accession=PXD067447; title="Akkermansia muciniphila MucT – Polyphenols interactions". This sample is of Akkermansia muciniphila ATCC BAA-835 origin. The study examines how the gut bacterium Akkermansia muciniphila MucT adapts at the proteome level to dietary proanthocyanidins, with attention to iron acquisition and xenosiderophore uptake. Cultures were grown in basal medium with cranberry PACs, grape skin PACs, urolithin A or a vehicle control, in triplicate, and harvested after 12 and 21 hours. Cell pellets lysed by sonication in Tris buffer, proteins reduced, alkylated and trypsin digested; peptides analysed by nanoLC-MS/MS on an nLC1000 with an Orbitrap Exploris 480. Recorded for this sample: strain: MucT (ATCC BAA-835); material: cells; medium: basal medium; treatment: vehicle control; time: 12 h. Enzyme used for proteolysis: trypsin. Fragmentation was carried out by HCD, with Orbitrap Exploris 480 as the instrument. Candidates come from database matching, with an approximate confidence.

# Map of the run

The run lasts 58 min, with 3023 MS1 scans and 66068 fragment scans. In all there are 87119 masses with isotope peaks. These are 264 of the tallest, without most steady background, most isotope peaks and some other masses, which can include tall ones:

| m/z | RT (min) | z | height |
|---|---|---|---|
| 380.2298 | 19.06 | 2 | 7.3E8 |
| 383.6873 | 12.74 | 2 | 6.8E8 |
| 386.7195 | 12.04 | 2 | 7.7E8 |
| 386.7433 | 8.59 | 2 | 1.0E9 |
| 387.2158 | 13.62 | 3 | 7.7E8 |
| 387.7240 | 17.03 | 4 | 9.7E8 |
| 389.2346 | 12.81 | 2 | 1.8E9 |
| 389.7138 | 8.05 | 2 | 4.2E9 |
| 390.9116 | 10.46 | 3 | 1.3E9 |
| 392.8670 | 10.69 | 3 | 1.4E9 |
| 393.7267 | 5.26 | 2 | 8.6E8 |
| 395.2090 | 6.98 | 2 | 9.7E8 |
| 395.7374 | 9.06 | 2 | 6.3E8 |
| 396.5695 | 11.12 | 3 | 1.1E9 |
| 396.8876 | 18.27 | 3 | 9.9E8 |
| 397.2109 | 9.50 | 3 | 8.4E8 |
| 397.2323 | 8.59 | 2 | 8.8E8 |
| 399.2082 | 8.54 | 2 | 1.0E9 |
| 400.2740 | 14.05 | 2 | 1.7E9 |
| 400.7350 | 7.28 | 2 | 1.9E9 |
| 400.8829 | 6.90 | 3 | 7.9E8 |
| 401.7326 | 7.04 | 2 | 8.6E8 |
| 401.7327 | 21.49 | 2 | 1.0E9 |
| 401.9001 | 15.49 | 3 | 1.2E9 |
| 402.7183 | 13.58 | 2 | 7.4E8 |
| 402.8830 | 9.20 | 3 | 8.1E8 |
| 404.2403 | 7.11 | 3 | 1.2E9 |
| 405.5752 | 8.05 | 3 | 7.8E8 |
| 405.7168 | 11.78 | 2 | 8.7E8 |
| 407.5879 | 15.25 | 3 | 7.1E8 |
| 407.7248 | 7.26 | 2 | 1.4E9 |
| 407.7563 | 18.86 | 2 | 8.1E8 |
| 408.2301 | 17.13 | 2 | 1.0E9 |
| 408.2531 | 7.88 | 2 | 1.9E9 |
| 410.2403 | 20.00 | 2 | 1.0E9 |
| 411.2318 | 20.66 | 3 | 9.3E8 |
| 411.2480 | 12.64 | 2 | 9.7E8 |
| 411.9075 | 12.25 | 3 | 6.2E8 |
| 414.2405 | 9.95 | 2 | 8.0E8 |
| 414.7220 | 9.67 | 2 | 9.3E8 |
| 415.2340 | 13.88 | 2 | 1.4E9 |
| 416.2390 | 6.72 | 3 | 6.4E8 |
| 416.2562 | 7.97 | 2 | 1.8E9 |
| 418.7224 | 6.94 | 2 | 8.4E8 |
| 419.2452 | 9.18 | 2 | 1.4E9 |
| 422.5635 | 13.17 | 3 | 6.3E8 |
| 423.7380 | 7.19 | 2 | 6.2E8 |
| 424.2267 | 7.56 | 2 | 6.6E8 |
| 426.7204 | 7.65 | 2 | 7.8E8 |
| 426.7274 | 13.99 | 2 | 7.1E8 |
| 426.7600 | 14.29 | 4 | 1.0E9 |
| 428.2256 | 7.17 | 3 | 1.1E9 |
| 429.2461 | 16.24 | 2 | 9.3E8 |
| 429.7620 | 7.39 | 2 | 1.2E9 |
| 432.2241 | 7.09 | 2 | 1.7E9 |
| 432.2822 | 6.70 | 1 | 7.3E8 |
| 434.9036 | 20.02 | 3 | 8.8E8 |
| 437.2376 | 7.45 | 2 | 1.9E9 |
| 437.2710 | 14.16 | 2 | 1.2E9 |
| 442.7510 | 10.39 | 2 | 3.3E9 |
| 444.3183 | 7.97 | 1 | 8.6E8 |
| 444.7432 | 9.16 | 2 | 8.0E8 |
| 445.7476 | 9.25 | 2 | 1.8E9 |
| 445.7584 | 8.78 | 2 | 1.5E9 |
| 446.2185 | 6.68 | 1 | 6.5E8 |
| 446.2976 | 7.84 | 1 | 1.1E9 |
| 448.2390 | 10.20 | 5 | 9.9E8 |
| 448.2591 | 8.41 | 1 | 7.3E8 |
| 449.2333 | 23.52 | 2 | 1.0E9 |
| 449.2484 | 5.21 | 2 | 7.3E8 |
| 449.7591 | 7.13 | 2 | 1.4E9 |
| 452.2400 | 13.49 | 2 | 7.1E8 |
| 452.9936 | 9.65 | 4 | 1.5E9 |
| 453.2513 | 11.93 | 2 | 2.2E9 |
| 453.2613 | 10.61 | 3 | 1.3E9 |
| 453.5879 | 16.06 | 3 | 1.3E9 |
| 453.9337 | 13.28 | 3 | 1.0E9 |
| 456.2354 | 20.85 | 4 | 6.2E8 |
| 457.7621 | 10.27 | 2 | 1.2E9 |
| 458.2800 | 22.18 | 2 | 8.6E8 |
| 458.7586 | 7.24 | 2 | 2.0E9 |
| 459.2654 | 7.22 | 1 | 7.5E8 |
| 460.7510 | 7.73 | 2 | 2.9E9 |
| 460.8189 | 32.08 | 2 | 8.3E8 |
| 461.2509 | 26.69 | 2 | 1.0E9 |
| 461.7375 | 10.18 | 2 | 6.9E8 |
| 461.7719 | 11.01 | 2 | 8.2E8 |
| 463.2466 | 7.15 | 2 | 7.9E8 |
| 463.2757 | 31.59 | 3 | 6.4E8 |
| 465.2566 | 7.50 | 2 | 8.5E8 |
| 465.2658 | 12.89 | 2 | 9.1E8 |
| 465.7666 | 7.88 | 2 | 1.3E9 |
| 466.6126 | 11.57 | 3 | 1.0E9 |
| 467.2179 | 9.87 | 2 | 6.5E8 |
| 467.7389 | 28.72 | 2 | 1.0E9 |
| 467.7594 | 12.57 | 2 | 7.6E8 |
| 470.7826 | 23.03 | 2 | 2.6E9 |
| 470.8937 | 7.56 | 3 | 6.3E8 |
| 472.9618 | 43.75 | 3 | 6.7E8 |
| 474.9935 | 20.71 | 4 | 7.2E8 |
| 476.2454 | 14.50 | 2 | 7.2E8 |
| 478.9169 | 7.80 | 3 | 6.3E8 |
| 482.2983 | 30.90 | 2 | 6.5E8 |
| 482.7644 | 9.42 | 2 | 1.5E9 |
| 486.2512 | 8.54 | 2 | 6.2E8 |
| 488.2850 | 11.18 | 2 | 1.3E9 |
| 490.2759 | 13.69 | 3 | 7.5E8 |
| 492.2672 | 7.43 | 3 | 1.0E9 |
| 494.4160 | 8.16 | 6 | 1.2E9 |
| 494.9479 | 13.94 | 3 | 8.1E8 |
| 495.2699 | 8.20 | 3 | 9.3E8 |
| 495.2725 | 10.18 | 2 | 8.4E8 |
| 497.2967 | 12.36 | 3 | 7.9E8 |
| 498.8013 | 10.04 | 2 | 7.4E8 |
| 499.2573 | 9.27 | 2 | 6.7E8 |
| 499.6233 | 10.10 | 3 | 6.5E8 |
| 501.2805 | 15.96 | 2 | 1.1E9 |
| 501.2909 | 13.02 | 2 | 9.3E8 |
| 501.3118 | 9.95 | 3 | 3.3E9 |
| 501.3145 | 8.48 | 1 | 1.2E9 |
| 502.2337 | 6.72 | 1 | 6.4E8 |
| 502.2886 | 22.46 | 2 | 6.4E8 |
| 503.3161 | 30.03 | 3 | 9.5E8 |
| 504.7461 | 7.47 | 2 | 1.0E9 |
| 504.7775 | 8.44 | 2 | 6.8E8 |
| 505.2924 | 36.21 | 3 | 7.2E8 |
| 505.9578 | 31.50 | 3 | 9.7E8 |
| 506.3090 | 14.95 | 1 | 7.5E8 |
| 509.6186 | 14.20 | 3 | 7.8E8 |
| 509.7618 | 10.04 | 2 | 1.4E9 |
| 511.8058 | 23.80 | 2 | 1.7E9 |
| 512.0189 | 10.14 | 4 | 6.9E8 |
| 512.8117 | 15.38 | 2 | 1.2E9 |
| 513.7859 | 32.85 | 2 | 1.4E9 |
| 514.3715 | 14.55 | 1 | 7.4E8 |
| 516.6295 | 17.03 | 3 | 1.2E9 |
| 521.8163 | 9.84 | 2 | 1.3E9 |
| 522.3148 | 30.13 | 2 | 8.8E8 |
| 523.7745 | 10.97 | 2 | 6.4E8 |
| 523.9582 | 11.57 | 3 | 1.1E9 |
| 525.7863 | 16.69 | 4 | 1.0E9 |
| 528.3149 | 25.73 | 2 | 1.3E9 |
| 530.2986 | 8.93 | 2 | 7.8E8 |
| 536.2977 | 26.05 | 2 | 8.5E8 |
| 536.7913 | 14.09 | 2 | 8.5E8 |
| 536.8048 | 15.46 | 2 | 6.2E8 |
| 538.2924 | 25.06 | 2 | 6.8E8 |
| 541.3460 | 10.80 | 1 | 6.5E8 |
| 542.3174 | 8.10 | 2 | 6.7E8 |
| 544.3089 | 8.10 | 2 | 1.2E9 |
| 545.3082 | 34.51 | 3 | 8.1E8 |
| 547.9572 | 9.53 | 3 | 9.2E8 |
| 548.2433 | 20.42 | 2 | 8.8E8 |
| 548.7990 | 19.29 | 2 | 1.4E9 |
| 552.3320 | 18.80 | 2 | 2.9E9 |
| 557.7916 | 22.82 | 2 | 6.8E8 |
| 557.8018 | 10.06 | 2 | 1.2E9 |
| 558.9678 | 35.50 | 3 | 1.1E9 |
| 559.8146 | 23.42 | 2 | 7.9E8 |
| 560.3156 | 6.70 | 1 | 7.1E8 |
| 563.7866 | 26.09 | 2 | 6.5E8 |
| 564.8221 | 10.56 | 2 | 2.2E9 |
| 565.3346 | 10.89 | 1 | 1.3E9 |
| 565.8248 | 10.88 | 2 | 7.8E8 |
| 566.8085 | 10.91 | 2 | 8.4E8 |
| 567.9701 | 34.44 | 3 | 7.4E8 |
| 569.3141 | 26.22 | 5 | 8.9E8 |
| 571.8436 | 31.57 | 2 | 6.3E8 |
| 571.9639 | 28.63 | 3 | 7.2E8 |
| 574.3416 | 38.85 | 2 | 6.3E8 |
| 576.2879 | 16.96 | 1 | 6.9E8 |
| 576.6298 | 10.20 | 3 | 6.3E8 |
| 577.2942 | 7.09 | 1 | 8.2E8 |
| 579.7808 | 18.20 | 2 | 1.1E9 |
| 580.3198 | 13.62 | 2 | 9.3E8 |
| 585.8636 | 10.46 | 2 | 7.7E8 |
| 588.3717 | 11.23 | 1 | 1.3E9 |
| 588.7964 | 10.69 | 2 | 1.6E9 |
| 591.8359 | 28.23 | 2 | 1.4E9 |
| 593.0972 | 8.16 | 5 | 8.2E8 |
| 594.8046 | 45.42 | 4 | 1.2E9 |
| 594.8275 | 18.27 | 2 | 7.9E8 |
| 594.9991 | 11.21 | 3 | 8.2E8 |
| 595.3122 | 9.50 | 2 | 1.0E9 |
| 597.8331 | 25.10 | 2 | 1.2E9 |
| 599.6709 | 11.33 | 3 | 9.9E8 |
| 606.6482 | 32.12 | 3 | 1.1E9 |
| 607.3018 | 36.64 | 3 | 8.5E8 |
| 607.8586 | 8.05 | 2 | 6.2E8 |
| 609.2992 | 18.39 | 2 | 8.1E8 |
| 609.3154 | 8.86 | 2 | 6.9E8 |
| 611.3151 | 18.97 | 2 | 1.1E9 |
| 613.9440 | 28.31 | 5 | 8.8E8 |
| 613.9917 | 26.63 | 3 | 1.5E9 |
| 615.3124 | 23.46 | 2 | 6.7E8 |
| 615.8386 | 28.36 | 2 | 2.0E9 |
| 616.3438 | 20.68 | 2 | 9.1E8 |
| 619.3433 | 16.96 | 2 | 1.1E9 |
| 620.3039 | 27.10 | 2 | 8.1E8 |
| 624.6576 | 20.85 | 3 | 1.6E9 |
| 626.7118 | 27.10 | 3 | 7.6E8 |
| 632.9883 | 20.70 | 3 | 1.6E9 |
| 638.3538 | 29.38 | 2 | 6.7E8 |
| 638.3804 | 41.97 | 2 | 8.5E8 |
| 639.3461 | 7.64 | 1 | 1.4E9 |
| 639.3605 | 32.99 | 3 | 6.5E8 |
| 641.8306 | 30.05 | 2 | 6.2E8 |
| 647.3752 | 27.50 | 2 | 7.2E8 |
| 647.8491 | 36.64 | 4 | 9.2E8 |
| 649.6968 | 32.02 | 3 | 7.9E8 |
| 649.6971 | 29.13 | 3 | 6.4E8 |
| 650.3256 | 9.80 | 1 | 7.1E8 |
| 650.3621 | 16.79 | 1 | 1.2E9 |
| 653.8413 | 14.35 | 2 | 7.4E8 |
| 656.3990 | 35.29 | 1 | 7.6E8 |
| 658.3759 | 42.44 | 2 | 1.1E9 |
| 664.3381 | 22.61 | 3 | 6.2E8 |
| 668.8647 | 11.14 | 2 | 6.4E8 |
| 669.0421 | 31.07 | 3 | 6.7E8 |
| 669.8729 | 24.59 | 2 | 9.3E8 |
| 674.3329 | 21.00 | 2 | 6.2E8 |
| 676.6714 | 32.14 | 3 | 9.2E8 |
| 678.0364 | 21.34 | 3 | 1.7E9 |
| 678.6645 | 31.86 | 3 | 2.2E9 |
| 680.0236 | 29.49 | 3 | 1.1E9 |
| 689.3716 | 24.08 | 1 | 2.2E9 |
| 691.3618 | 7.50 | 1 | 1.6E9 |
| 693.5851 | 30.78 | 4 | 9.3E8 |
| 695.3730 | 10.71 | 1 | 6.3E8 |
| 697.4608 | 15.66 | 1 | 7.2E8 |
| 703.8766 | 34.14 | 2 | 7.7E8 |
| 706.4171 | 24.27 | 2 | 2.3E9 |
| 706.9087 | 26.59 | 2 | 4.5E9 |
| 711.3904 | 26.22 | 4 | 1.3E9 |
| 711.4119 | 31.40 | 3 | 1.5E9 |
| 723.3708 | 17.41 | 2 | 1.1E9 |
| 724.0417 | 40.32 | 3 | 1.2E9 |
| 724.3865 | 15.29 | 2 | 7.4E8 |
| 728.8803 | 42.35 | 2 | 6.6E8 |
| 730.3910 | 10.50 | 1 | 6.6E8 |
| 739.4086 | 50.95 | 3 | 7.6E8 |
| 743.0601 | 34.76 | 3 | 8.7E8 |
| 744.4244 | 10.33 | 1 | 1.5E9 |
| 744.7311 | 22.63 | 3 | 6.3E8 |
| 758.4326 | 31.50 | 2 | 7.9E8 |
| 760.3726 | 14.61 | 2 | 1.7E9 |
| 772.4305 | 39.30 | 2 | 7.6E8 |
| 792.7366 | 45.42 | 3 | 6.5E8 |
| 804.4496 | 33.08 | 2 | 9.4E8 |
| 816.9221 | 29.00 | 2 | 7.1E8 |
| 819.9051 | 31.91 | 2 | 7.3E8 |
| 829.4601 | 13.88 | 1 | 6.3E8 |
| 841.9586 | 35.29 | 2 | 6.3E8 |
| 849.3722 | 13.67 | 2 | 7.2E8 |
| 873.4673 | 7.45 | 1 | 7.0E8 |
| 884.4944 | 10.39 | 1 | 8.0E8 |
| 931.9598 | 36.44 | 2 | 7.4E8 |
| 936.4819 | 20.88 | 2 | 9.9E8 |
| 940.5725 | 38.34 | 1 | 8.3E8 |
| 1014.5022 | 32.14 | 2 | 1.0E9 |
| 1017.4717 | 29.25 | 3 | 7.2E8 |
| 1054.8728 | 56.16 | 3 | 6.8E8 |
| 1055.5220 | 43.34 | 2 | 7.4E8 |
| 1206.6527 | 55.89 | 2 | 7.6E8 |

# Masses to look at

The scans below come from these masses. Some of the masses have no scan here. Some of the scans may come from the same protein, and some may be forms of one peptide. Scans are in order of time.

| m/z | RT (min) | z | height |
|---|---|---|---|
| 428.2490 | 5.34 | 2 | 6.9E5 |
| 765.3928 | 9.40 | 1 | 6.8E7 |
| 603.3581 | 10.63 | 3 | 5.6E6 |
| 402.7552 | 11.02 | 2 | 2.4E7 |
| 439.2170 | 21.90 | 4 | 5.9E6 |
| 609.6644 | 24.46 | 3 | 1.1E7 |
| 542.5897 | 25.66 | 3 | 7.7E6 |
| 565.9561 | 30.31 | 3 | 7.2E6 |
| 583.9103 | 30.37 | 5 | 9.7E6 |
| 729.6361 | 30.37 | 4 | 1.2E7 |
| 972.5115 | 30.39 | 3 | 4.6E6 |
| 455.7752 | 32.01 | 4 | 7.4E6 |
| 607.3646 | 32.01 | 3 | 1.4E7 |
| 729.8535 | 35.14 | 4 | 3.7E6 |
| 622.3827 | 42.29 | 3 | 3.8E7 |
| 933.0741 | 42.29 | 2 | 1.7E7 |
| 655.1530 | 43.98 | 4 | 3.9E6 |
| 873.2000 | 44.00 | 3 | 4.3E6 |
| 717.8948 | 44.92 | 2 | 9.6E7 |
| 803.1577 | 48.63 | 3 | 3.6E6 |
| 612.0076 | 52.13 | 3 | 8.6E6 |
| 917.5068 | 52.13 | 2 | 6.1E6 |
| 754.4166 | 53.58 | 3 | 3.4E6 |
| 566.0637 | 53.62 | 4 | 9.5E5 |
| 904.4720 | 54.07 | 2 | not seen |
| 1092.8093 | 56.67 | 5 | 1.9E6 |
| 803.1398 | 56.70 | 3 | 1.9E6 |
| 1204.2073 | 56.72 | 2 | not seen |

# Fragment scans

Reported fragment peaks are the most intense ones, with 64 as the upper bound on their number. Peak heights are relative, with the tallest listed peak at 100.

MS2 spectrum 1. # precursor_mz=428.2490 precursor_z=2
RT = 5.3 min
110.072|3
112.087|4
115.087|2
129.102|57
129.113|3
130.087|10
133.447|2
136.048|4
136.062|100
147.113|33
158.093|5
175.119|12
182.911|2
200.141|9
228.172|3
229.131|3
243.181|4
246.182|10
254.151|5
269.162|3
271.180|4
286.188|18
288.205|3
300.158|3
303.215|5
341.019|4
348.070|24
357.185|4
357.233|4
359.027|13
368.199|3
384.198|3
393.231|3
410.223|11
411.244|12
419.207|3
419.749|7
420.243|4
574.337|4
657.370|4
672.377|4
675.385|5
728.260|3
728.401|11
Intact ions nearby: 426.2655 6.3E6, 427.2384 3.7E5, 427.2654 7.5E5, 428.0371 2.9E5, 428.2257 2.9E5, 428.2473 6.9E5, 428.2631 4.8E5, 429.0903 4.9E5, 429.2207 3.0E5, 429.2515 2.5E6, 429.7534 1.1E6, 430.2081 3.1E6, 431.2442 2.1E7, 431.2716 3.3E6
Likeliest peptide: no peptide assigned

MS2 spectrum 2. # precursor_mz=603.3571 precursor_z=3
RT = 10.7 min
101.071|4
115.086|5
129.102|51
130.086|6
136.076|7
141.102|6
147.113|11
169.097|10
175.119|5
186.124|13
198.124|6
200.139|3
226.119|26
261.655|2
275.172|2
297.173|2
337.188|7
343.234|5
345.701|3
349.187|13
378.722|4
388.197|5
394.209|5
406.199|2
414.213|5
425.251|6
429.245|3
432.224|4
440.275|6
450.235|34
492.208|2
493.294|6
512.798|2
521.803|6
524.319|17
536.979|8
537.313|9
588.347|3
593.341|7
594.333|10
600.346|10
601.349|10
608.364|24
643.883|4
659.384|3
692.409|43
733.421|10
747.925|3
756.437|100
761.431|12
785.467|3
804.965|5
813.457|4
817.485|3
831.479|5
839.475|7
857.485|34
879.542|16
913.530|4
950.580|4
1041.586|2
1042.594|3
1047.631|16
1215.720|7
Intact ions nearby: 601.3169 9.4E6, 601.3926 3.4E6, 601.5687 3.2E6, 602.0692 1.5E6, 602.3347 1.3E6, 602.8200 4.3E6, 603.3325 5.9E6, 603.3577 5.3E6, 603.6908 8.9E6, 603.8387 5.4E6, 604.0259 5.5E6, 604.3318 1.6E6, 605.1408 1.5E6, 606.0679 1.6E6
Likeliest peptide: QAPKPRK(+42.01)QRSSLLEK
Match confidence: more likely than not
From: Dermcidin (DCD, P81605, Homo sapiens), a common contaminant, if the peptide is right
Ion assignments:
101.071,a(1)
129.102,y(1)-H2O
130.086,y(1)-NH3
147.113,y(1)
261.655,b(5)^2
425.251,b(4)
601.349,b(10)-H2O^2
643.883,y(10)^2
692.409,y(11)^2
831.479,b(14)^2

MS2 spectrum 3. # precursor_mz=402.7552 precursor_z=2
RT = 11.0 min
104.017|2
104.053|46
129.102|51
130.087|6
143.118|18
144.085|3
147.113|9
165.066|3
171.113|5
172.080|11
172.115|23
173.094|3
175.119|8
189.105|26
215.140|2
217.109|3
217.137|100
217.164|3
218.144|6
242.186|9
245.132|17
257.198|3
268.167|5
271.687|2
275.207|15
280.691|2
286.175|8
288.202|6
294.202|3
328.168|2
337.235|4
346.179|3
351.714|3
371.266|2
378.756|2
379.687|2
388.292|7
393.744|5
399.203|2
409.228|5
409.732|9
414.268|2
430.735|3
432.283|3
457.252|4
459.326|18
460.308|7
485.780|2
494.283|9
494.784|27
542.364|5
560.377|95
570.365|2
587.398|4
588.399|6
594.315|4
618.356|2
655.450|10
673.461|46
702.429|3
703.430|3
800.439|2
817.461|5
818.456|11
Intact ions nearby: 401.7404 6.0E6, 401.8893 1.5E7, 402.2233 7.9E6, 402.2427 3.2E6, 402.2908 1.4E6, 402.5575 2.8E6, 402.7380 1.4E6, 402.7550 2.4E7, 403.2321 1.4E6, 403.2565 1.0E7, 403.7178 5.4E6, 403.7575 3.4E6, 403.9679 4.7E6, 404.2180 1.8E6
Likeliest peptide: MLTALKK
Match confidence: almost certain
From: Protein tyrosine phosphatase (Amuc_0736, B2UQ37)
Ion assignments:
104.053,immonium M
129.102,y(1)-H2O
130.087,y(1)-NH3
147.113,y(1)
173.094,TA internal
215.140,LT internal
217.137,a(2)
242.186,LK internal
245.132,b(2)
257.198,y(2)-H2O
268.167,LTA-H2O internal
271.687,y(5)-H2O^2
275.207,y(2)
280.691,y(5)^2
286.175,LTA internal
328.168,b(3)-H2O
337.235,y(6)^2
346.179,b(3)
371.266,y(3)-NH3
388.292,y(3)
393.744,parent-H2O^2
399.203,b(4)-H2O
414.268,TALK internal
459.326,y(4)
542.364,y(5)-H2O
560.377,y(5)
655.450,y(6)-H2O
673.461,y(6)

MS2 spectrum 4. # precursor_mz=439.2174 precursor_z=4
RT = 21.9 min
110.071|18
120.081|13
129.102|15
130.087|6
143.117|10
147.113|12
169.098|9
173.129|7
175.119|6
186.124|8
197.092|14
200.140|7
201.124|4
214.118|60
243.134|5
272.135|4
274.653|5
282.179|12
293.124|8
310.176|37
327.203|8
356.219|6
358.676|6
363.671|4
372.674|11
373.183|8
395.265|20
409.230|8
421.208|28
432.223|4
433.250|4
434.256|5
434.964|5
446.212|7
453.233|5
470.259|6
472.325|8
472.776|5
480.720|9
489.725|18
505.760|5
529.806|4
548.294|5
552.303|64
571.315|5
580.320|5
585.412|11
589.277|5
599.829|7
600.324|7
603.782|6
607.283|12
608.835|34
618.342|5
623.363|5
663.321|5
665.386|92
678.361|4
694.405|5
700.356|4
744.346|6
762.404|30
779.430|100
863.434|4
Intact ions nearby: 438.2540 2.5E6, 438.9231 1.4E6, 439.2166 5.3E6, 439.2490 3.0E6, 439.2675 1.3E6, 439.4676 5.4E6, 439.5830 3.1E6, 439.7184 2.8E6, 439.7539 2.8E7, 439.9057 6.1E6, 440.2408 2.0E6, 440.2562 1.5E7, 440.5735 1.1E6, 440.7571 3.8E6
Likeliest peptide: RDFSTHFSLDNMRK
Match confidence: almost certain
From: 6-phosphogluconate dehydrogenase NAD-binding (Amuc_1944, B2UNP1)
Ion assignments:
110.071,immonium H
120.081,immonium F
129.102,y(1)-H2O
130.087,y(1)-NH3
147.113,y(1)
272.135,b(2)
274.653,y(4)^2
363.671,b(6)-H2O^2
372.674,b(6)^2
432.223,y(7)^2
434.256,y(3)
434.964,parent-NH3^4
446.212,b(7)^2
480.720,b(8)-H2O^2
489.725,b(8)^2
505.760,y(8)^2
548.294,y(4)
589.277,b(5)-H2O
603.782,b(10)^2
607.283,b(5)
663.321,y(5)
744.346,b(6)
863.434,y(7)
Another precursor seems to contribute: VNIIEYK [z=2] - b(2) 214.118, y(2) 310.176, b(3) 327.203, y(4) 552.303, y(5) 665.386, y(6) 779.430

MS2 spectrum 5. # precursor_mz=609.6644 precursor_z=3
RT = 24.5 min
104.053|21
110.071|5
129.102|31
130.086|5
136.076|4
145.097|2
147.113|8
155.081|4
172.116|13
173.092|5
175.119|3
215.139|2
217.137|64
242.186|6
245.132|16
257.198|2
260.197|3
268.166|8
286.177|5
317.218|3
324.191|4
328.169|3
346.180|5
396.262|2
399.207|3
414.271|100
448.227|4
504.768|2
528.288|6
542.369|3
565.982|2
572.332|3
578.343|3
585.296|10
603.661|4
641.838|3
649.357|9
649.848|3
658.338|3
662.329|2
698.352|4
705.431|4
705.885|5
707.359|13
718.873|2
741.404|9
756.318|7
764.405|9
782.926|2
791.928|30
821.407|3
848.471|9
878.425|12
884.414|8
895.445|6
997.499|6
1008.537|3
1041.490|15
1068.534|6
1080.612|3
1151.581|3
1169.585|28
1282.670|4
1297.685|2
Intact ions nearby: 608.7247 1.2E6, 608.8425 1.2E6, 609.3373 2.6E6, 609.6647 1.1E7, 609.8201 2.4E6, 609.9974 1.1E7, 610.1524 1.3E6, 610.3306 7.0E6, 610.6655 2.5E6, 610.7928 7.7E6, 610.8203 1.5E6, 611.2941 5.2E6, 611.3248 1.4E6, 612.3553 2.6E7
Compared with scan 3, this peptide measures about 1022.48 Da heavier. The peaks in common include that scan's b(2), b(3) and y(1). Moved by the same mass, divided by the ion's charge: scan 3's y(2) to 1297.685 (y(11) here), y(5)^2 to 791.928 (y(14)^2 here), y(6)^2 to 848.471 (y(15)^2 here).
Likeliest peptide: MLTALKKYGYEDPGLK
Match confidence: almost certain
From: Protein tyrosine phosphatase (Amuc_0736, B2UQ37)
Ion assignments:
104.053,immonium M
129.102,y(1)-H2O
130.086,y(1)-NH3
136.076,immonium Y
145.097,TA-CO internal
147.113,y(1)
155.081,PG internal
173.092,TA internal
215.139,LT internal
217.137,a(2)
242.186,y(2)-H2O
245.132,b(2)
257.198,KK internal
260.197,y(2)
268.166,PGL internal
286.177,LTA internal
317.218,y(3)
328.169,b(3)-H2O
346.180,b(3)
396.262,y(4)-H2O
399.207,b(4)-H2O
414.271,y(4)
528.288,y(14)^3
565.982,y(15)^3
585.296,y(10)^2
603.661,parent-H2O^3
649.848,b(11)^2
658.338,y(6)
698.352,b(12)-H2O^2
705.885,y(12)^2
707.359,b(12)^2
741.404,y(13)^2
782.926,y(14)-H2O^2
791.928,y(14)^2
821.407,y(7)
848.471,y(15)^2
878.425,y(8)
1041.490,y(9)
1151.581,y(10)-H2O
1169.585,y(10)
1297.685,y(11)

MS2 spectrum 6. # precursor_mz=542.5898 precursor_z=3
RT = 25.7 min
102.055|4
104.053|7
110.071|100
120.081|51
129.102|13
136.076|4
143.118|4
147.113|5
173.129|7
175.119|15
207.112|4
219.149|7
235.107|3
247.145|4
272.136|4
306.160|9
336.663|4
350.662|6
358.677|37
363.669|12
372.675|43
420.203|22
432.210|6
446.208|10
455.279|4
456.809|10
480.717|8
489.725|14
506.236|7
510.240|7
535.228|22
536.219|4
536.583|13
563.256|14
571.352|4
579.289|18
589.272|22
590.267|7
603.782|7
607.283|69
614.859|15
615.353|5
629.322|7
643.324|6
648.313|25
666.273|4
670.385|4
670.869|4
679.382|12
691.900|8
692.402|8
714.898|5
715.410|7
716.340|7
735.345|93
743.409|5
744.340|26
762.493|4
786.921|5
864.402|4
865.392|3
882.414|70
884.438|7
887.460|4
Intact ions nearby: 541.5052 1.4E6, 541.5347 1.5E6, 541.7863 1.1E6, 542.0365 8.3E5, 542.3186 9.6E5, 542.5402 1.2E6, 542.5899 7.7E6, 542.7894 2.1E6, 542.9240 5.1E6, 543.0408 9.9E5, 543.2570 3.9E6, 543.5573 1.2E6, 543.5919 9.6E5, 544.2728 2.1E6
Relative to scan 4, this peptide measures about 128.09 Da lighter. Recurring here: that scan's b(2), b(5), b(6), b(6)^2, b(7)^2, b(8)^2 and b(10)^2. Moved by the same mass: that scan's y(3) to 306.160 (y(2) here), y(4) to 420.203 (y(3) here), y(5) to 535.228 (y(4) here), y(7) to 735.345 (y(6) here).
Likeliest peptide: RDFSTHFSLDNMR
Match confidence: almost certain
From: 6-phosphogluconate dehydrogenase NAD-binding (Amuc_1944, B2UNP1)
Ion assignments:
104.053,immonium M
110.071,immonium H
120.081,immonium F
175.119,y(1)
207.112,FS-CO internal
235.107,FS internal
272.136,b(2)
306.160,y(2)
363.669,b(6)-H2O^2
372.675,b(6)^2
420.203,y(3)
446.208,b(7)^2
480.717,b(8)-H2O^2
489.725,b(8)^2
506.236,b(4)
510.240,y(8)^2
535.228,y(4)
536.583,parent-H2O^3
579.289,a(5)
589.272,b(5)-H2O
603.782,b(10)^2
607.283,b(5)
648.313,y(5)
735.345,y(6)
744.340,b(6)
864.402,y(7)-H2O
865.392,y(7)-NH3
882.414,y(7)

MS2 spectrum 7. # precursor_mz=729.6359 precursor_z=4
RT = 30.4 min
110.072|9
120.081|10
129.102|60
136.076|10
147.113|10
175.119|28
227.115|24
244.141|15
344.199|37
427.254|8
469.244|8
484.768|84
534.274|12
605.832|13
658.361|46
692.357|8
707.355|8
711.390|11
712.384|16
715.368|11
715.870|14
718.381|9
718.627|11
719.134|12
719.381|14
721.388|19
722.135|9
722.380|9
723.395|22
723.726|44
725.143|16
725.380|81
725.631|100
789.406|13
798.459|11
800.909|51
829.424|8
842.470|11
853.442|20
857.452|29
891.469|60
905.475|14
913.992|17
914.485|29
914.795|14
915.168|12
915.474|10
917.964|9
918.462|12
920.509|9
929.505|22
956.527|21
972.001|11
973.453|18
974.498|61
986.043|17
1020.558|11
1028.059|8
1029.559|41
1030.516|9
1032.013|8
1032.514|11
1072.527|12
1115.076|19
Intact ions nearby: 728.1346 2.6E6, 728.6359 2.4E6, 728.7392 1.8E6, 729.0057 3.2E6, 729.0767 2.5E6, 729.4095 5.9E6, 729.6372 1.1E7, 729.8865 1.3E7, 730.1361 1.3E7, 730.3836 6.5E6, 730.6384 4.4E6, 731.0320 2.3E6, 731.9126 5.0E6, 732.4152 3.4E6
Likeliest peptide: SRPVRKEDLEQFDLIVGMDRENLR
Match confidence: almost certain
From: Protein tyrosine phosphatase (Amuc_0736, B2UQ37)
Ion assignments:
120.081,immonium F
175.119,y(1)
227.115,b(2)-NH3
244.141,b(2)
344.199,y(5)^2
427.254,b(7)^2
484.768,b(8)^2
534.274,b(13)^3
605.832,b(10)^2
658.361,y(11)^2
707.355,y(12)-NH3^2
715.870,y(12)^2
725.380,parent-NH3^4
725.631,parent-NH3^4+i
789.406,y(13)^2
800.909,b(13)^2
853.442,y(14)^2
857.452,b(14)^2
891.469,y(22)^3
905.475,b(15)-NH3^2
913.992,b(15)^2
917.964,y(15)^2
918.462,y(15)^2+i
973.453,y(8)-NH3
974.498,y(16)^2
1032.013,y(17)^2
1032.514,y(17)^2+i
1072.527,y(9)-NH3
1115.076,b(19)^2

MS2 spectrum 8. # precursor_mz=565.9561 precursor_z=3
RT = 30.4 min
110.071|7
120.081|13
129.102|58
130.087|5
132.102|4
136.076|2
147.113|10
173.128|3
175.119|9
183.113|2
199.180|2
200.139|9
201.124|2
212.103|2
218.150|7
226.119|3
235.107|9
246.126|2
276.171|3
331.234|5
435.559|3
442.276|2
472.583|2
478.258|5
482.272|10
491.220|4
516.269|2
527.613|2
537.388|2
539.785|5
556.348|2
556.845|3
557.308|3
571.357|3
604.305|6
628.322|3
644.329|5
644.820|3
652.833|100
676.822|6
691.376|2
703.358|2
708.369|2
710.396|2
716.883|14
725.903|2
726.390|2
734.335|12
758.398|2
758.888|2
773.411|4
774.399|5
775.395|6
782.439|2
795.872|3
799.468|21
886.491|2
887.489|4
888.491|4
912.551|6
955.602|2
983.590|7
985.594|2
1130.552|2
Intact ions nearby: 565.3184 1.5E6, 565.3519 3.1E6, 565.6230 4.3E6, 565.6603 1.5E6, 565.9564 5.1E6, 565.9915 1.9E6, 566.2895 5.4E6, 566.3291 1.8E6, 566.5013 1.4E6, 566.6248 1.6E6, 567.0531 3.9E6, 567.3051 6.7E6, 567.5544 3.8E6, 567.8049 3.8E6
Likeliest peptide: unknown

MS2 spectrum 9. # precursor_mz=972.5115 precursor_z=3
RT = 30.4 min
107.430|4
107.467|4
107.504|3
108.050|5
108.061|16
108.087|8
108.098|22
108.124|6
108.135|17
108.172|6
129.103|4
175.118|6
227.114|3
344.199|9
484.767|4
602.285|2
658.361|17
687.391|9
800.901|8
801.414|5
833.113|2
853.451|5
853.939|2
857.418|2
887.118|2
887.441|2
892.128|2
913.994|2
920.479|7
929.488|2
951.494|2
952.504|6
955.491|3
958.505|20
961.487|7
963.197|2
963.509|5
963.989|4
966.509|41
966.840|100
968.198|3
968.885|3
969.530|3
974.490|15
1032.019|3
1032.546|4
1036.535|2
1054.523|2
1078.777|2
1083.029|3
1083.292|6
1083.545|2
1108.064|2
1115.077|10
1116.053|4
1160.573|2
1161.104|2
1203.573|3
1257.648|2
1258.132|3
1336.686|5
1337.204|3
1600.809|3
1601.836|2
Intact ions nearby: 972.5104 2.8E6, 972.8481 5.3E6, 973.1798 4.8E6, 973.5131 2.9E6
The same neutral mass as scan 7, at another charge and at about the same time. Recurring here: that scan's b(15)^2, b(19)^2, y(1), y(5)^2, y(11)^2, y(14)^2, y(16)^2 and y(17)^2.
Likeliest peptide: SRPVRKEDLEQFDLIVGMDRENLR
Match confidence: highly likely
From: Protein tyrosine phosphatase (Amuc_0736, B2UQ37)
Ion assignments:
175.118,y(1)
227.114,b(2)-NH3
344.199,y(5)^2
484.767,b(8)^2
658.361,y(11)^2
687.391,y(5)
800.901,b(13)^2
853.451,y(14)^2
913.994,b(15)^2
951.494,b(8)-NH3
963.509,b(16)^2
966.509,parent-H2O^3
966.840,parent-NH3^3
974.490,y(16)^2
1032.019,y(17)^2
1115.077,b(19)^2
1160.573,y(19)^2
1257.648,b(21)^2
1336.686,y(22)^2
1600.809,b(13)

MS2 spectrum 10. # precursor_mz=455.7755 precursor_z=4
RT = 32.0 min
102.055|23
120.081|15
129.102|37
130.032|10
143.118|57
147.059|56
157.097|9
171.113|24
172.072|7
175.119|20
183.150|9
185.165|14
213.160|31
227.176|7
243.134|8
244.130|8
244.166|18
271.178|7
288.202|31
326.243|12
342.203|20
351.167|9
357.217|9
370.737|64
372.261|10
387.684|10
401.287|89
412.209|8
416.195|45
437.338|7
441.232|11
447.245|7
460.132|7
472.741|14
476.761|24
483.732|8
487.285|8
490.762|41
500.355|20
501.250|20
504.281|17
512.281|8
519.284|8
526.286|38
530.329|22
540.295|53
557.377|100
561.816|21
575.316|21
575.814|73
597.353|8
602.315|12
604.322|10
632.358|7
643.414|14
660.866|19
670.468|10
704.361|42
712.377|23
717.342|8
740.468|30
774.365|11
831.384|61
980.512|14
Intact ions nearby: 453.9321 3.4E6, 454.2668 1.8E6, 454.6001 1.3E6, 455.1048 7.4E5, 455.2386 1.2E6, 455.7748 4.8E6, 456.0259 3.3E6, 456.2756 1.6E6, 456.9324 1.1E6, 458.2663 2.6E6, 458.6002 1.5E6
Likeliest peptide: SPEKRPDAVVALGVILR
Match confidence: almost certain
From: 6,7-dimethyl-8-ribityllumazine synthase (ribH, B2UNE9)
Ion assignments:
102.055,immonium E
157.097,a(2)
175.119,y(1)
271.178,y(2)-NH3
288.202,y(2)
326.243,VIL internal
401.287,y(3)
441.232,b(8)^2
490.762,b(9)^2
500.355,y(4)
540.295,b(10)^2
557.377,y(5)
575.814,b(11)^2
632.358,b(12)^2
660.866,b(13)^2
670.468,y(6)
980.512,b(9)
Another precursor seems to contribute: KDIFAELGLGGDDDKPK [z=4] - b(2) 244.130, y(2) 244.166, y(3) 372.261, y(4) 487.285, b(4) 504.281, b(5) 575.316, y(5) 602.315, b(6) 704.361, y(6) 717.342, y(7) 774.365, y(8) 831.384

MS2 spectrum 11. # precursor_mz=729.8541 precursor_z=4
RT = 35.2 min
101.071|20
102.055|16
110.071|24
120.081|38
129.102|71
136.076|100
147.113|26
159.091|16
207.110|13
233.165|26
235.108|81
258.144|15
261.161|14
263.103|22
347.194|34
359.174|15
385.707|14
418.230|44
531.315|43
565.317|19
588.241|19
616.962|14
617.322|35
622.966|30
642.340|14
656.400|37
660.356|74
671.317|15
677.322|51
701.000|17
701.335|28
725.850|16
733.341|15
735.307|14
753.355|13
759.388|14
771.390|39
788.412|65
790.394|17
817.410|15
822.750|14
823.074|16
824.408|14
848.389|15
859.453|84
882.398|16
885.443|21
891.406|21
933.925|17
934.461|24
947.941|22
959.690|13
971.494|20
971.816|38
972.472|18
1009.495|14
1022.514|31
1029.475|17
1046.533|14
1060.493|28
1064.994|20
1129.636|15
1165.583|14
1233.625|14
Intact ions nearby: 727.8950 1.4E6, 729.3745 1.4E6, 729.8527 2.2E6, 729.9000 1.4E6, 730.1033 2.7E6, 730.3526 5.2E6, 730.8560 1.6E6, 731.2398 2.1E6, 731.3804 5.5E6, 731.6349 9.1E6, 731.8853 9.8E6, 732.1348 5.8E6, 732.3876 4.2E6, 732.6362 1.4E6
Likeliest peptide: DFSTHFSLDNMRKDSIYAQELAAEK
Match confidence: almost certain
From: 6-phosphogluconate dehydrogenase NAD-binding (Amuc_1944, B2UNP1)
Ion assignments:
101.071,immonium Q
102.055,immonium E
110.071,immonium H
120.081,immonium F
129.102,y(1)-H2O
136.076,immonium Y
147.113,y(1)
235.108,a(2)
258.144,y(2)-H2O
263.103,b(2)
347.194,y(3)
385.707,y(7)-H2O^2
418.230,y(4)
531.315,y(5)
588.241,b(5)
642.340,y(6)-H2O
660.356,y(6)
735.307,b(6)
771.390,y(7)-NH3
788.412,y(7)
822.750,y(21)^3
859.453,y(8)
882.398,b(15)-H2O^2
885.443,y(23)^3
891.406,b(15)^2
934.461,y(24)^3
947.941,b(16)^2
1022.514,y(9)
1029.475,b(17)^2
1064.994,b(18)^2
1233.625,y(21)^2

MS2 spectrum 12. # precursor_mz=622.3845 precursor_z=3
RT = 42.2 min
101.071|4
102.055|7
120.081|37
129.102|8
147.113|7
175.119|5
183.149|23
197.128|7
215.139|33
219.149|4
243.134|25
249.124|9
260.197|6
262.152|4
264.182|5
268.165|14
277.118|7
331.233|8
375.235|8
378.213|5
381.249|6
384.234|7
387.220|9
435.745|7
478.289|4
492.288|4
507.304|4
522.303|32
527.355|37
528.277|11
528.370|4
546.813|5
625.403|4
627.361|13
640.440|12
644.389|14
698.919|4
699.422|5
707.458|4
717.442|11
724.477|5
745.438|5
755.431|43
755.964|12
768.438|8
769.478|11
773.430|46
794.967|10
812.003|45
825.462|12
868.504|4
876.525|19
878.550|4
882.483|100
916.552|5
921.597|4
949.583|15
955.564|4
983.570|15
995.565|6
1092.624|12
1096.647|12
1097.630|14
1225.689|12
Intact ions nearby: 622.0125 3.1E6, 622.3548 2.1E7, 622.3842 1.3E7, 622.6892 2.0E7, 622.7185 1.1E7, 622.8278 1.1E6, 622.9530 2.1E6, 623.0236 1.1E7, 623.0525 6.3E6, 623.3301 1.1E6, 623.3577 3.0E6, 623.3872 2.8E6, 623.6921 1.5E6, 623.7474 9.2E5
Likeliest peptide: LEIIRVPGAFEIPVAIK
Match confidence: almost certain
From: 6,7-dimethyl-8-ribityllumazine synthase (ribH, B2UNE9)
Ion assignments:
102.055,immonium E
120.081,immonium F
129.102,y(1)-H2O
147.113,y(1)
215.139,a(2)
243.134,b(2)
260.197,y(2)
264.182,y(5)^2
268.165,PVA internal
331.233,y(3)
381.249,IPVA internal
527.355,y(5)
625.403,b(5)
640.440,y(6)
698.919,y(13)^2
699.422,y(13)^2+i
724.477,b(6)
769.478,y(7)
812.003,y(15)^2
876.525,y(16)^2
878.550,b(8)
916.552,y(8)
949.583,b(9)
1096.647,b(10)
1225.689,b(11)
Another precursor seems to contribute: EFIRVQPIGGFVFLSR [z=3] - y(1) 175.119, y(2) 262.152, b(2) 277.118, y(3) 375.235, y(4) 522.303, y(6) 768.438, b(6) 773.430, y(7) 825.462, y(8) 882.483, b(8) 983.570, y(9) 995.565, y(10) 1092.624

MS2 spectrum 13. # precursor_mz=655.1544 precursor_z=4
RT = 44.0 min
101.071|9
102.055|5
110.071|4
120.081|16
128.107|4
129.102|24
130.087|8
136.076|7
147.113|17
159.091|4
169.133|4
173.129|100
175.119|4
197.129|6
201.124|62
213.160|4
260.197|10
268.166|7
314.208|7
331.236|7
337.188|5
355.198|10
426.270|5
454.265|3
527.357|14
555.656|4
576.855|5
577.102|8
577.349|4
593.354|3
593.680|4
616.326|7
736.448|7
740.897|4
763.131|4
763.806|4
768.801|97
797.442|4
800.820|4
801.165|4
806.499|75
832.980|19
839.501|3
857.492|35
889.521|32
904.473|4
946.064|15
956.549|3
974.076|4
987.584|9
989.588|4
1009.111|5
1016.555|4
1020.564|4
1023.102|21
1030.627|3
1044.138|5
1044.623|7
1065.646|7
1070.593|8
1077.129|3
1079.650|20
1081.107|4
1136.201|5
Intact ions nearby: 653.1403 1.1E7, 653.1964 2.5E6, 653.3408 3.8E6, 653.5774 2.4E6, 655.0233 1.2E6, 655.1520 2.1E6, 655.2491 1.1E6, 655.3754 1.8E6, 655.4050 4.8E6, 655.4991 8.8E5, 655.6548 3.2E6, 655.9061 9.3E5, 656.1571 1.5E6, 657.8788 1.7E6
Against scan 12, the neutral mass is about 752.46 Da heavier. Shared peaks include scan 12's y(1), y(2), y(3) and y(5).
Likeliest peptide: TVLPSVRLEIIRVPGAFEIPVAIK
Match confidence: highly likely
From: 6,7-dimethyl-8-ribityllumazine synthase (ribH, B2UNE9)
Ion assignments:
102.055,immonium E
120.081,immonium F
129.102,y(1)-H2O
130.087,y(1)-NH3
147.113,y(1)
169.133,VP-CO internal
173.129,a(2)
197.129,VP internal
201.124,b(2)
213.160,VL internal
260.197,y(2)
268.166,PVA internal
314.208,b(3)
331.236,y(3)
527.357,y(5)
576.855,y(21)^4
577.102,y(21)^4+i
577.349,y(21)^4+2i
736.448,y(20)^3
763.131,b(21)^3
768.801,y(21)^3
806.499,y(22)^3
987.584,y(9)
989.588,b(18)^2
1044.623,y(10)

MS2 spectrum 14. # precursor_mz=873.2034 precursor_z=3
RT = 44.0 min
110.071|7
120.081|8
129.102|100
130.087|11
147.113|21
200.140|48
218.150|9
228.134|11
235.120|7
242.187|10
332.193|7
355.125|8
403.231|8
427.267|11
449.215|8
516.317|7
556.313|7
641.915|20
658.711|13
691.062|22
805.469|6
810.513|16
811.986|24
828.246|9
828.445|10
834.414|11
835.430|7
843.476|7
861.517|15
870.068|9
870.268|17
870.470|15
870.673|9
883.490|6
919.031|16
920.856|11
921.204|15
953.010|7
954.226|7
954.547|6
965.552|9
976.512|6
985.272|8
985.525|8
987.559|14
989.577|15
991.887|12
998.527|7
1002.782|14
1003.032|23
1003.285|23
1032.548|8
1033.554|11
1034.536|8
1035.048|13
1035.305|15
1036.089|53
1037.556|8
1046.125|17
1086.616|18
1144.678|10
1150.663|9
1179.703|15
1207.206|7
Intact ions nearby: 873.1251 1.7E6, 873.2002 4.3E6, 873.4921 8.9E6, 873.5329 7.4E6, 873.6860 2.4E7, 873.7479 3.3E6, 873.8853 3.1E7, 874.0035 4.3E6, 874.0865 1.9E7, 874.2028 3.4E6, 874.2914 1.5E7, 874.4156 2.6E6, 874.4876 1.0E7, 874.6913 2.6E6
Likeliest peptide: TVLPSVRLEIIRVPGAFEIPVAIK
Match confidence: about even
From: 6,7-dimethyl-8-ribityllumazine synthase (ribH, B2UNE9), if the peptide is right
Ion assignments:
120.081,immonium F
129.102,y(1)-H2O
130.087,y(1)-NH3
147.113,y(1)
242.187,y(2)-H2O
989.577,b(18)^2
1046.125,b(19)^2
1179.703,b(22)^2

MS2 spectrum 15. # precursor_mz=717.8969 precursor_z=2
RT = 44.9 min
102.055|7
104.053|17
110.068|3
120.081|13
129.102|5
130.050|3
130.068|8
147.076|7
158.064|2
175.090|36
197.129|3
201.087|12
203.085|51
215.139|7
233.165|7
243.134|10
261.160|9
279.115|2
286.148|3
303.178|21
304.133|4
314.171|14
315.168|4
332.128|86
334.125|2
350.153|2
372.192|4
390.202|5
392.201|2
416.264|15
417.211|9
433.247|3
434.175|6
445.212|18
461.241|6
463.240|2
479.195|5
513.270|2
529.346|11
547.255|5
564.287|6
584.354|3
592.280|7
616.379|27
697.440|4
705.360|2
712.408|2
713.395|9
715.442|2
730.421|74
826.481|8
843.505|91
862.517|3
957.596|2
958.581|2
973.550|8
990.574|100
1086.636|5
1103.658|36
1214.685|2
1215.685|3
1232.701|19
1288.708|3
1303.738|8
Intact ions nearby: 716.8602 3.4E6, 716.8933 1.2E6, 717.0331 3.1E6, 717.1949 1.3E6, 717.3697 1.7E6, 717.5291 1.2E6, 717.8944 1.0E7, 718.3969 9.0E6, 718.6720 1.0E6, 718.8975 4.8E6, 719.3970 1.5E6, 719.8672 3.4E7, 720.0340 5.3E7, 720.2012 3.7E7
Likeliest peptide: MAELFLNSLLRQ
Match confidence: almost certain
From: 6,7-dimethyl-8-ribityllumazine synthase (ribH, B2UNE9)
Ion assignments:
102.055,immonium E
104.053,immonium M
120.081,immonium F
130.050,y(1)-NH3
147.076,y(1)
175.090,a(2)
201.087,AE internal
203.085,b(2)
215.139,EL-CO internal
233.165,LF-CO internal
243.134,EL internal
261.160,LF internal
286.148,y(2)-NH3
303.178,y(2)
304.133,a(3)
314.171,AEL internal
315.168,LNS internal
332.128,b(3)
372.192,ELF-H2O internal
390.202,ELF internal
416.264,y(3)
445.212,b(4)
461.241,AELF internal
529.346,y(4)
564.287,a(5)
592.280,b(5)
616.379,y(5)
705.360,b(6)
712.408,y(6)-H2O
713.395,y(6)-NH3
730.421,y(6)
826.481,y(7)-NH3
843.505,y(7)
973.550,y(8)-NH3
990.574,y(8)
1086.636,y(9)-NH3
1103.658,y(9)
1214.685,y(10)-H2O
1215.685,y(10)-NH3
1232.701,y(10)
1288.708,b(11)
1303.738,y(11)

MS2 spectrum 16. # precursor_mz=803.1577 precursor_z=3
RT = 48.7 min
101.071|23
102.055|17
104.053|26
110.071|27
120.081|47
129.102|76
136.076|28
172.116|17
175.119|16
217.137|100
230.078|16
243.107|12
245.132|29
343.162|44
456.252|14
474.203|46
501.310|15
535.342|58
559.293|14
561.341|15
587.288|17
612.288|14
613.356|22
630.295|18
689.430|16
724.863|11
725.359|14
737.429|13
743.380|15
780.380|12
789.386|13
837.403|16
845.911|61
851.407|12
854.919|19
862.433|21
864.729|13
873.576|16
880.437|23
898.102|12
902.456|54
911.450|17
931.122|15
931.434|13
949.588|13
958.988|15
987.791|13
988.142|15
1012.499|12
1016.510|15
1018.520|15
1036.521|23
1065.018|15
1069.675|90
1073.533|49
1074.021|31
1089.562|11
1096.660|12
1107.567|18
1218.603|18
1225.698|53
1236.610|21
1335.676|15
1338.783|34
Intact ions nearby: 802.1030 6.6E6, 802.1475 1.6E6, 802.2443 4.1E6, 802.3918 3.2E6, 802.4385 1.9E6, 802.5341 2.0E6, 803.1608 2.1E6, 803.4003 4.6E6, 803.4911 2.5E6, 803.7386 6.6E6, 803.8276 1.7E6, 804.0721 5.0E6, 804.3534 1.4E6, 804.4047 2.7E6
Against scan 12, this peptide measures about 542.32 Da heavier. The peaks in common include scan 12's b(9), b(10) and b(11). Shifted by that mass, divided by the ion's charge: that scan's y(1) to 689.430 (y(6) here), y(5) to 1069.675 (y(10) here), y(5)^2 to 535.342 (y(10)^2 here).
Likeliest peptide: LEIIRVPGAFEIPVAIKSVLSR
Match confidence: highly likely
From: 6,7-dimethyl-8-ribityllumazine synthase (ribH, B2UNE9)
Ion assignments:
102.055,immonium E
120.081,immonium F
175.119,y(1)
535.342,y(10)^2
561.341,y(5)
613.356,b(11)^2
689.430,y(6)
949.588,b(9)
1069.675,y(10)
1096.660,b(10)
1225.698,b(11)
1338.783,b(12)

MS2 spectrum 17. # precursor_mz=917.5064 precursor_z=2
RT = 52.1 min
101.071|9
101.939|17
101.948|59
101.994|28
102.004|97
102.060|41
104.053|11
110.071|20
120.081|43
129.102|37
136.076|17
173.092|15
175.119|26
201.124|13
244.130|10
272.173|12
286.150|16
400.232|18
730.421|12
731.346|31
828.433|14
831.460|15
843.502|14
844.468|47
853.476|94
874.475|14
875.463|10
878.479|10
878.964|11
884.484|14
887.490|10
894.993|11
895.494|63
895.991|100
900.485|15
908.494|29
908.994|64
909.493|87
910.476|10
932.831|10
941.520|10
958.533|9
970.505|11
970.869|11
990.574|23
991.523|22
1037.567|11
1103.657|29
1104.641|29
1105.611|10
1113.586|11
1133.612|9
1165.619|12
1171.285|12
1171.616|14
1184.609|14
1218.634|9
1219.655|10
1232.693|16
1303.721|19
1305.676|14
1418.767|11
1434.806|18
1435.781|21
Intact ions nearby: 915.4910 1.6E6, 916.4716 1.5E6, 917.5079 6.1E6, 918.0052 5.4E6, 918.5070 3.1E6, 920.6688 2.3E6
Relative to scan 15, this peptide measures about 399.22 Da heavier. Shared peaks include that scan's y(6), y(7), y(8), y(9), y(10) and y(11). Moved by the same mass: that scan's b(3) to 731.346 (b(7) here).
Likeliest peptide: TAARMAELFLNSLLRQ
Match confidence: almost certain
From: 6,7-dimethyl-8-ribityllumazine synthase (ribH, B2UNE9)
Ion assignments:
101.071,immonium Q
104.053,immonium M
120.081,immonium F
173.092,b(2)
244.130,b(3)
286.150,y(2)-NH3
400.232,b(4)
730.421,y(6)
731.346,b(7)
831.460,y(14)^2
843.502,y(7)
844.468,b(15)^2
908.494,parent-H2O^2
908.994,parent-NH3^2
909.493,parent-NH3^2+i
990.574,y(8)
991.523,b(9)
1103.657,y(9)
1218.634,b(11)
1232.693,y(10)
1303.721,y(11)
1305.676,b(12)
1418.767,b(13)
1434.806,y(12)

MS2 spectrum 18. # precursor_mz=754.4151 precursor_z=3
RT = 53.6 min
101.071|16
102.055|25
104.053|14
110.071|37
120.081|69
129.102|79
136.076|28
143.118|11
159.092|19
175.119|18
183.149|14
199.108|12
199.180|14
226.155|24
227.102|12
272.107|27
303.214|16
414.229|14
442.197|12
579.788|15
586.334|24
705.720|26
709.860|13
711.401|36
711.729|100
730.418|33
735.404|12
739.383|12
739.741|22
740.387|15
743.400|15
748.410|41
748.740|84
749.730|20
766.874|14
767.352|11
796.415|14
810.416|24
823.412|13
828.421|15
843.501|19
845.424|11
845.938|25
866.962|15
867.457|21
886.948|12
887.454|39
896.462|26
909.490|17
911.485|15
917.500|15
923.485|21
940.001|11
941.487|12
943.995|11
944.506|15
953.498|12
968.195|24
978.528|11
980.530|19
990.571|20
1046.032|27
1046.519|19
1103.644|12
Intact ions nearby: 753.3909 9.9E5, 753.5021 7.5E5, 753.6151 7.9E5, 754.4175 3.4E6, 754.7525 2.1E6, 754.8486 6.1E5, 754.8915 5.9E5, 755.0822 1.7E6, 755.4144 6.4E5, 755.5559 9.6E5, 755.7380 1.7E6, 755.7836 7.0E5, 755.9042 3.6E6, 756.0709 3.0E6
Relative to scan 17, the neutral mass is about 427.23 Da heavier. Shared peaks include that scan's y(6), y(7), y(8) and y(9).
Likeliest peptide: EAARTAARMAELFLNSLLRQ
Match confidence: highly likely
From: 6,7-dimethyl-8-ribityllumazine synthase (ribH, B2UNE9)
Ion assignments:
101.071,immonium Q
102.055,a(1)
104.053,immonium M
120.081,immonium F
414.229,b(8)^2
579.788,b(11)^2
709.860,b(13)^2
730.418,y(6)
748.410,parent-H2O^3
748.740,parent-NH3^3
810.416,b(8)-NH3
823.412,b(15)^2
843.501,y(7)
917.500,y(16)^2
923.485,b(17)^2
990.571,y(8)
1103.644,y(9)

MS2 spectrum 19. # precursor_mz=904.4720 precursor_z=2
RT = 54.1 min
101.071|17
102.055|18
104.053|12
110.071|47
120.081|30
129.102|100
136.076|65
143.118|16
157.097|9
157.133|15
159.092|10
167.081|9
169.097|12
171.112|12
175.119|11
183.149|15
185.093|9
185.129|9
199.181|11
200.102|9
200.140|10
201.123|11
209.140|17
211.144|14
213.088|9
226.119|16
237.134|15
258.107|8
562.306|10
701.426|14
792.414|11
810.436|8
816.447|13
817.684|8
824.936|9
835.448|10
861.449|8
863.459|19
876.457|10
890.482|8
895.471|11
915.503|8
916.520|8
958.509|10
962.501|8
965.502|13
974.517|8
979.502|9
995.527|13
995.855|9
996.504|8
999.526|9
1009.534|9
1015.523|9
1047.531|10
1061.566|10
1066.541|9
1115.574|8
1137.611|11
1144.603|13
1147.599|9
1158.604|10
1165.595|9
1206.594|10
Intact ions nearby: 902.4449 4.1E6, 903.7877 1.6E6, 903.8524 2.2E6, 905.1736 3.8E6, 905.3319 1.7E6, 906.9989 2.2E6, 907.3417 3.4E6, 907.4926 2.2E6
Likeliest peptide: unidentified

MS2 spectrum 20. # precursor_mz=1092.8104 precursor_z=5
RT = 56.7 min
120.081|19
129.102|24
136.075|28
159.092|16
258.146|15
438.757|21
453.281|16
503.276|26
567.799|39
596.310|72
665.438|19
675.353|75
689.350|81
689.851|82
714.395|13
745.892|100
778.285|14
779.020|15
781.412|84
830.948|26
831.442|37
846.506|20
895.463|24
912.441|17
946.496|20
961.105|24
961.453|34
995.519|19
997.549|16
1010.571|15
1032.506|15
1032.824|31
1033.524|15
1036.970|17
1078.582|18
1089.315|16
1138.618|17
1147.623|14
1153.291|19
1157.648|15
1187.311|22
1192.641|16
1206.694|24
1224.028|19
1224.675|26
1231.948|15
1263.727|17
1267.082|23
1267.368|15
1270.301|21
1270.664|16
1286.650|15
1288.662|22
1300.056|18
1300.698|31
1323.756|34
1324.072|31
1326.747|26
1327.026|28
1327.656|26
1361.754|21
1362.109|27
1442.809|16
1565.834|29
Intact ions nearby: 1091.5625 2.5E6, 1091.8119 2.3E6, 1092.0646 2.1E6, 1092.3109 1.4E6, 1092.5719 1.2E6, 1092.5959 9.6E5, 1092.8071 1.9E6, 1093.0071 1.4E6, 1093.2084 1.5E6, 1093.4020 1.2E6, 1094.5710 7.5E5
Likeliest peptide: none found

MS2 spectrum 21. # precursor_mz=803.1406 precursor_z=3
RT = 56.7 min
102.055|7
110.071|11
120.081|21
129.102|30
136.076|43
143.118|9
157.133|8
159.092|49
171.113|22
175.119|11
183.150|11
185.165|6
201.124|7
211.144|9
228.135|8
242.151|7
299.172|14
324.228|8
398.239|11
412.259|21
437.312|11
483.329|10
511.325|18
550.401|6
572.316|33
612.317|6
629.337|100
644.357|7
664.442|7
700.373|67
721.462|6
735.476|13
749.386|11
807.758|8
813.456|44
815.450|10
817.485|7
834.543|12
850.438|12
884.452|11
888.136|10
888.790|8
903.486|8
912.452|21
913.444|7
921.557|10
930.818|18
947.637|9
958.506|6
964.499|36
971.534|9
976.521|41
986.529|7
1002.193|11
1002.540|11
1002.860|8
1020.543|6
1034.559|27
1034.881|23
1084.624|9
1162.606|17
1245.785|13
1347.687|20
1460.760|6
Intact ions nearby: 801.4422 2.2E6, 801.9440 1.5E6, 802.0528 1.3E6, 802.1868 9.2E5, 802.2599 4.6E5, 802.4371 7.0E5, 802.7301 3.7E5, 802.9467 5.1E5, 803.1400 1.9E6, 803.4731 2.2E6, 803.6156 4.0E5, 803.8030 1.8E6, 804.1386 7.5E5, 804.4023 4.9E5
Likeliest peptide: VAVGALPLILLGGAWYLAGPQTAR
Match confidence: highly likely
From: Eight transmembrane protein EpsH (Amuc_1470, B2UL19)
Ion assignments:
136.076,immonium Y
143.118,a(2)
159.092,immonium W
171.113,b(2)
175.119,y(1)
183.150,LP-CO internal
211.144,LP internal
228.135,AVG internal
242.151,GAL internal
299.172,AVGA internal
324.228,LPL internal
398.239,b(5)
437.312,LPLI internal
483.329,a(6)
511.325,b(6)
572.316,y(5)
612.317,y(6)-NH3
629.337,y(6)
700.373,y(7)
721.462,b(8)
813.456,y(8)
834.543,b(9)
947.637,b(10)
958.506,y(9)-H2O
976.521,y(9)
1162.606,y(10)
1245.785,b(14)
1347.687,y(13)
1460.760,y(14)

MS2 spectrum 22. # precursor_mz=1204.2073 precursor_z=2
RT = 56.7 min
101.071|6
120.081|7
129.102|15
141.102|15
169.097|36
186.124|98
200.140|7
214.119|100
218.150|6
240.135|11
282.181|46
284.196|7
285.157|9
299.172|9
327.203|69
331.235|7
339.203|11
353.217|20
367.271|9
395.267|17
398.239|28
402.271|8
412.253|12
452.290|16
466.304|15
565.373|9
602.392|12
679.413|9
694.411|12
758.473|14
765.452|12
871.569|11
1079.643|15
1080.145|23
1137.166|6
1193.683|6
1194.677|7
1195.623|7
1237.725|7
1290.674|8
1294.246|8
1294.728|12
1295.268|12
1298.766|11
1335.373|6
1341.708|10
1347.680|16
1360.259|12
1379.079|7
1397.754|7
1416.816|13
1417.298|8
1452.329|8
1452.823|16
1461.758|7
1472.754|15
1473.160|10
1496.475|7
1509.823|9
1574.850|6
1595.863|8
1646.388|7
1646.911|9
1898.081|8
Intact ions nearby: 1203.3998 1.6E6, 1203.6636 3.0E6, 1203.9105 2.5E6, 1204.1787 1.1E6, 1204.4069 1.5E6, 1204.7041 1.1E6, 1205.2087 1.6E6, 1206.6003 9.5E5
Likeliest peptide: VAVGALPLILLGGAWYLAGPQTAR
Match confidence: about even
From: Eight transmembrane protein EpsH (Amuc_1470, B2UL19), if the peptide is right
Ion assignments:
101.071,immonium Q
327.203,b(4)
398.239,b(5)
1290.674,y(12)
1347.680,y(13)

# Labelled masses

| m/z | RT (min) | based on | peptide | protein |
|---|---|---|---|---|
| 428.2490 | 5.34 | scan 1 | unknown | - |
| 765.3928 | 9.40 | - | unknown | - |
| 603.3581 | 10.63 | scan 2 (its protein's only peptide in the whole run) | QAPKPRK(+42.01)QRSSLLEK (uncertain) | DCD of Homo sapiens, a contaminant, if the peptide is right (rests on one peptide) |
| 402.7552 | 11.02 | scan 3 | MLTALKK | Protein tyrosine phosphatase (B2UQ37) |
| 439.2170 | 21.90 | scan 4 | RDFSTHFSLDNMRK | 6-phosphogluconate dehydrogenase NAD-binding (B2UNP1) |
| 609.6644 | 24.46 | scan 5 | MLTALKKYGYEDPGLK | Protein tyrosine phosphatase (B2UQ37) |
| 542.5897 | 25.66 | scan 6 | RDFSTHFSLDNMR | 6-phosphogluconate dehydrogenase NAD-binding (B2UNP1) |
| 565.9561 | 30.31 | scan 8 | unknown | - |
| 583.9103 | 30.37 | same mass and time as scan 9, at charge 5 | SRPVRKEDLEQFDLIVGMDRENLR | Protein tyrosine phosphatase (B2UQ37) |
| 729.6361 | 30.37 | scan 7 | SRPVRKEDLEQFDLIVGMDRENLR | Protein tyrosine phosphatase (B2UQ37) |
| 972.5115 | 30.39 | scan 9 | SRPVRKEDLEQFDLIVGMDRENLR | Protein tyrosine phosphatase (B2UQ37) |
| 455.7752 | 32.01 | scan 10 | SPEKRPDAVVALGVILR | ribH |
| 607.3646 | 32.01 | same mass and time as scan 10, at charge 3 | SPEKRPDAVVALGVILR | ribH |
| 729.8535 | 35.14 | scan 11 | DFSTHFSLDNMRKDSIYAQELAAEK | 6-phosphogluconate dehydrogenase NAD-binding (B2UNP1) |
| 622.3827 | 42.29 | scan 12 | LEIIRVPGAFEIPVAIK | ribH |
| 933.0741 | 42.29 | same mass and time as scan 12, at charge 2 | LEIIRVPGAFEIPVAIK | ribH |
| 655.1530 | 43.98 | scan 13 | TVLPSVRLEIIRVPGAFEIPVAIK | ribH |
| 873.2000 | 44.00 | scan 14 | TVLPSVRLEIIRVPGAFEIPVAIK (uncertain) | ribH, if the peptide is right |
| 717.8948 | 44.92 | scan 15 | MAELFLNSLLRQ | ribH |
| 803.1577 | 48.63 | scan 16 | LEIIRVPGAFEIPVAIKSVLSR | ribH |
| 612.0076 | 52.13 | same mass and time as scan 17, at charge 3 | TAARMAELFLNSLLRQ | ribH |
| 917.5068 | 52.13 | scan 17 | TAARMAELFLNSLLRQ | ribH |
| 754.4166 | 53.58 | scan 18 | EAARTAARMAELFLNSLLRQ | ribH |
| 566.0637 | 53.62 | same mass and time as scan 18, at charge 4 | EAARTAARMAELFLNSLLRQ | ribH |
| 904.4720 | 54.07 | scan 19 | unknown | - |
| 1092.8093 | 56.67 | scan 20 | unknown | - |
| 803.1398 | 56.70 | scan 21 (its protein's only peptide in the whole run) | VAVGALPLILLGGAWYLAGPQTAR | Eight transmembrane protein EpsH (B2UL19) (rests on one peptide) |
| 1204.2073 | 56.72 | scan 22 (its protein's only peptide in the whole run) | VAVGALPLILLGGAWYLAGPQTAR (uncertain) | Eight transmembrane protein EpsH (B2UL19), if the peptide is right (rests on one peptide) |

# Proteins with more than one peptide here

- Scans 3, 5, 7 and 9: 3 peptides of Protein tyrosine phosphatase (Amuc_0736, B2UQ37). These scans cover residues 60-99 of its 164 residues.
- Scans 4, 6 and 11: 3 peptides of 6-phosphogluconate dehydrogenase NAD-binding (Amuc_1944, B2UNP1). These scans cover residues 228-253 of its 288 residues.
- Scans 10, 12, 13, 15, 16, 17 and 18: 7 peptides of 6,7-dimethyl-8-ribityllumazine synthase (ribH, B2UNE9). These scans cover residues 43-88 and 143-162 of its 162 residues. Scan 14 may belong here too.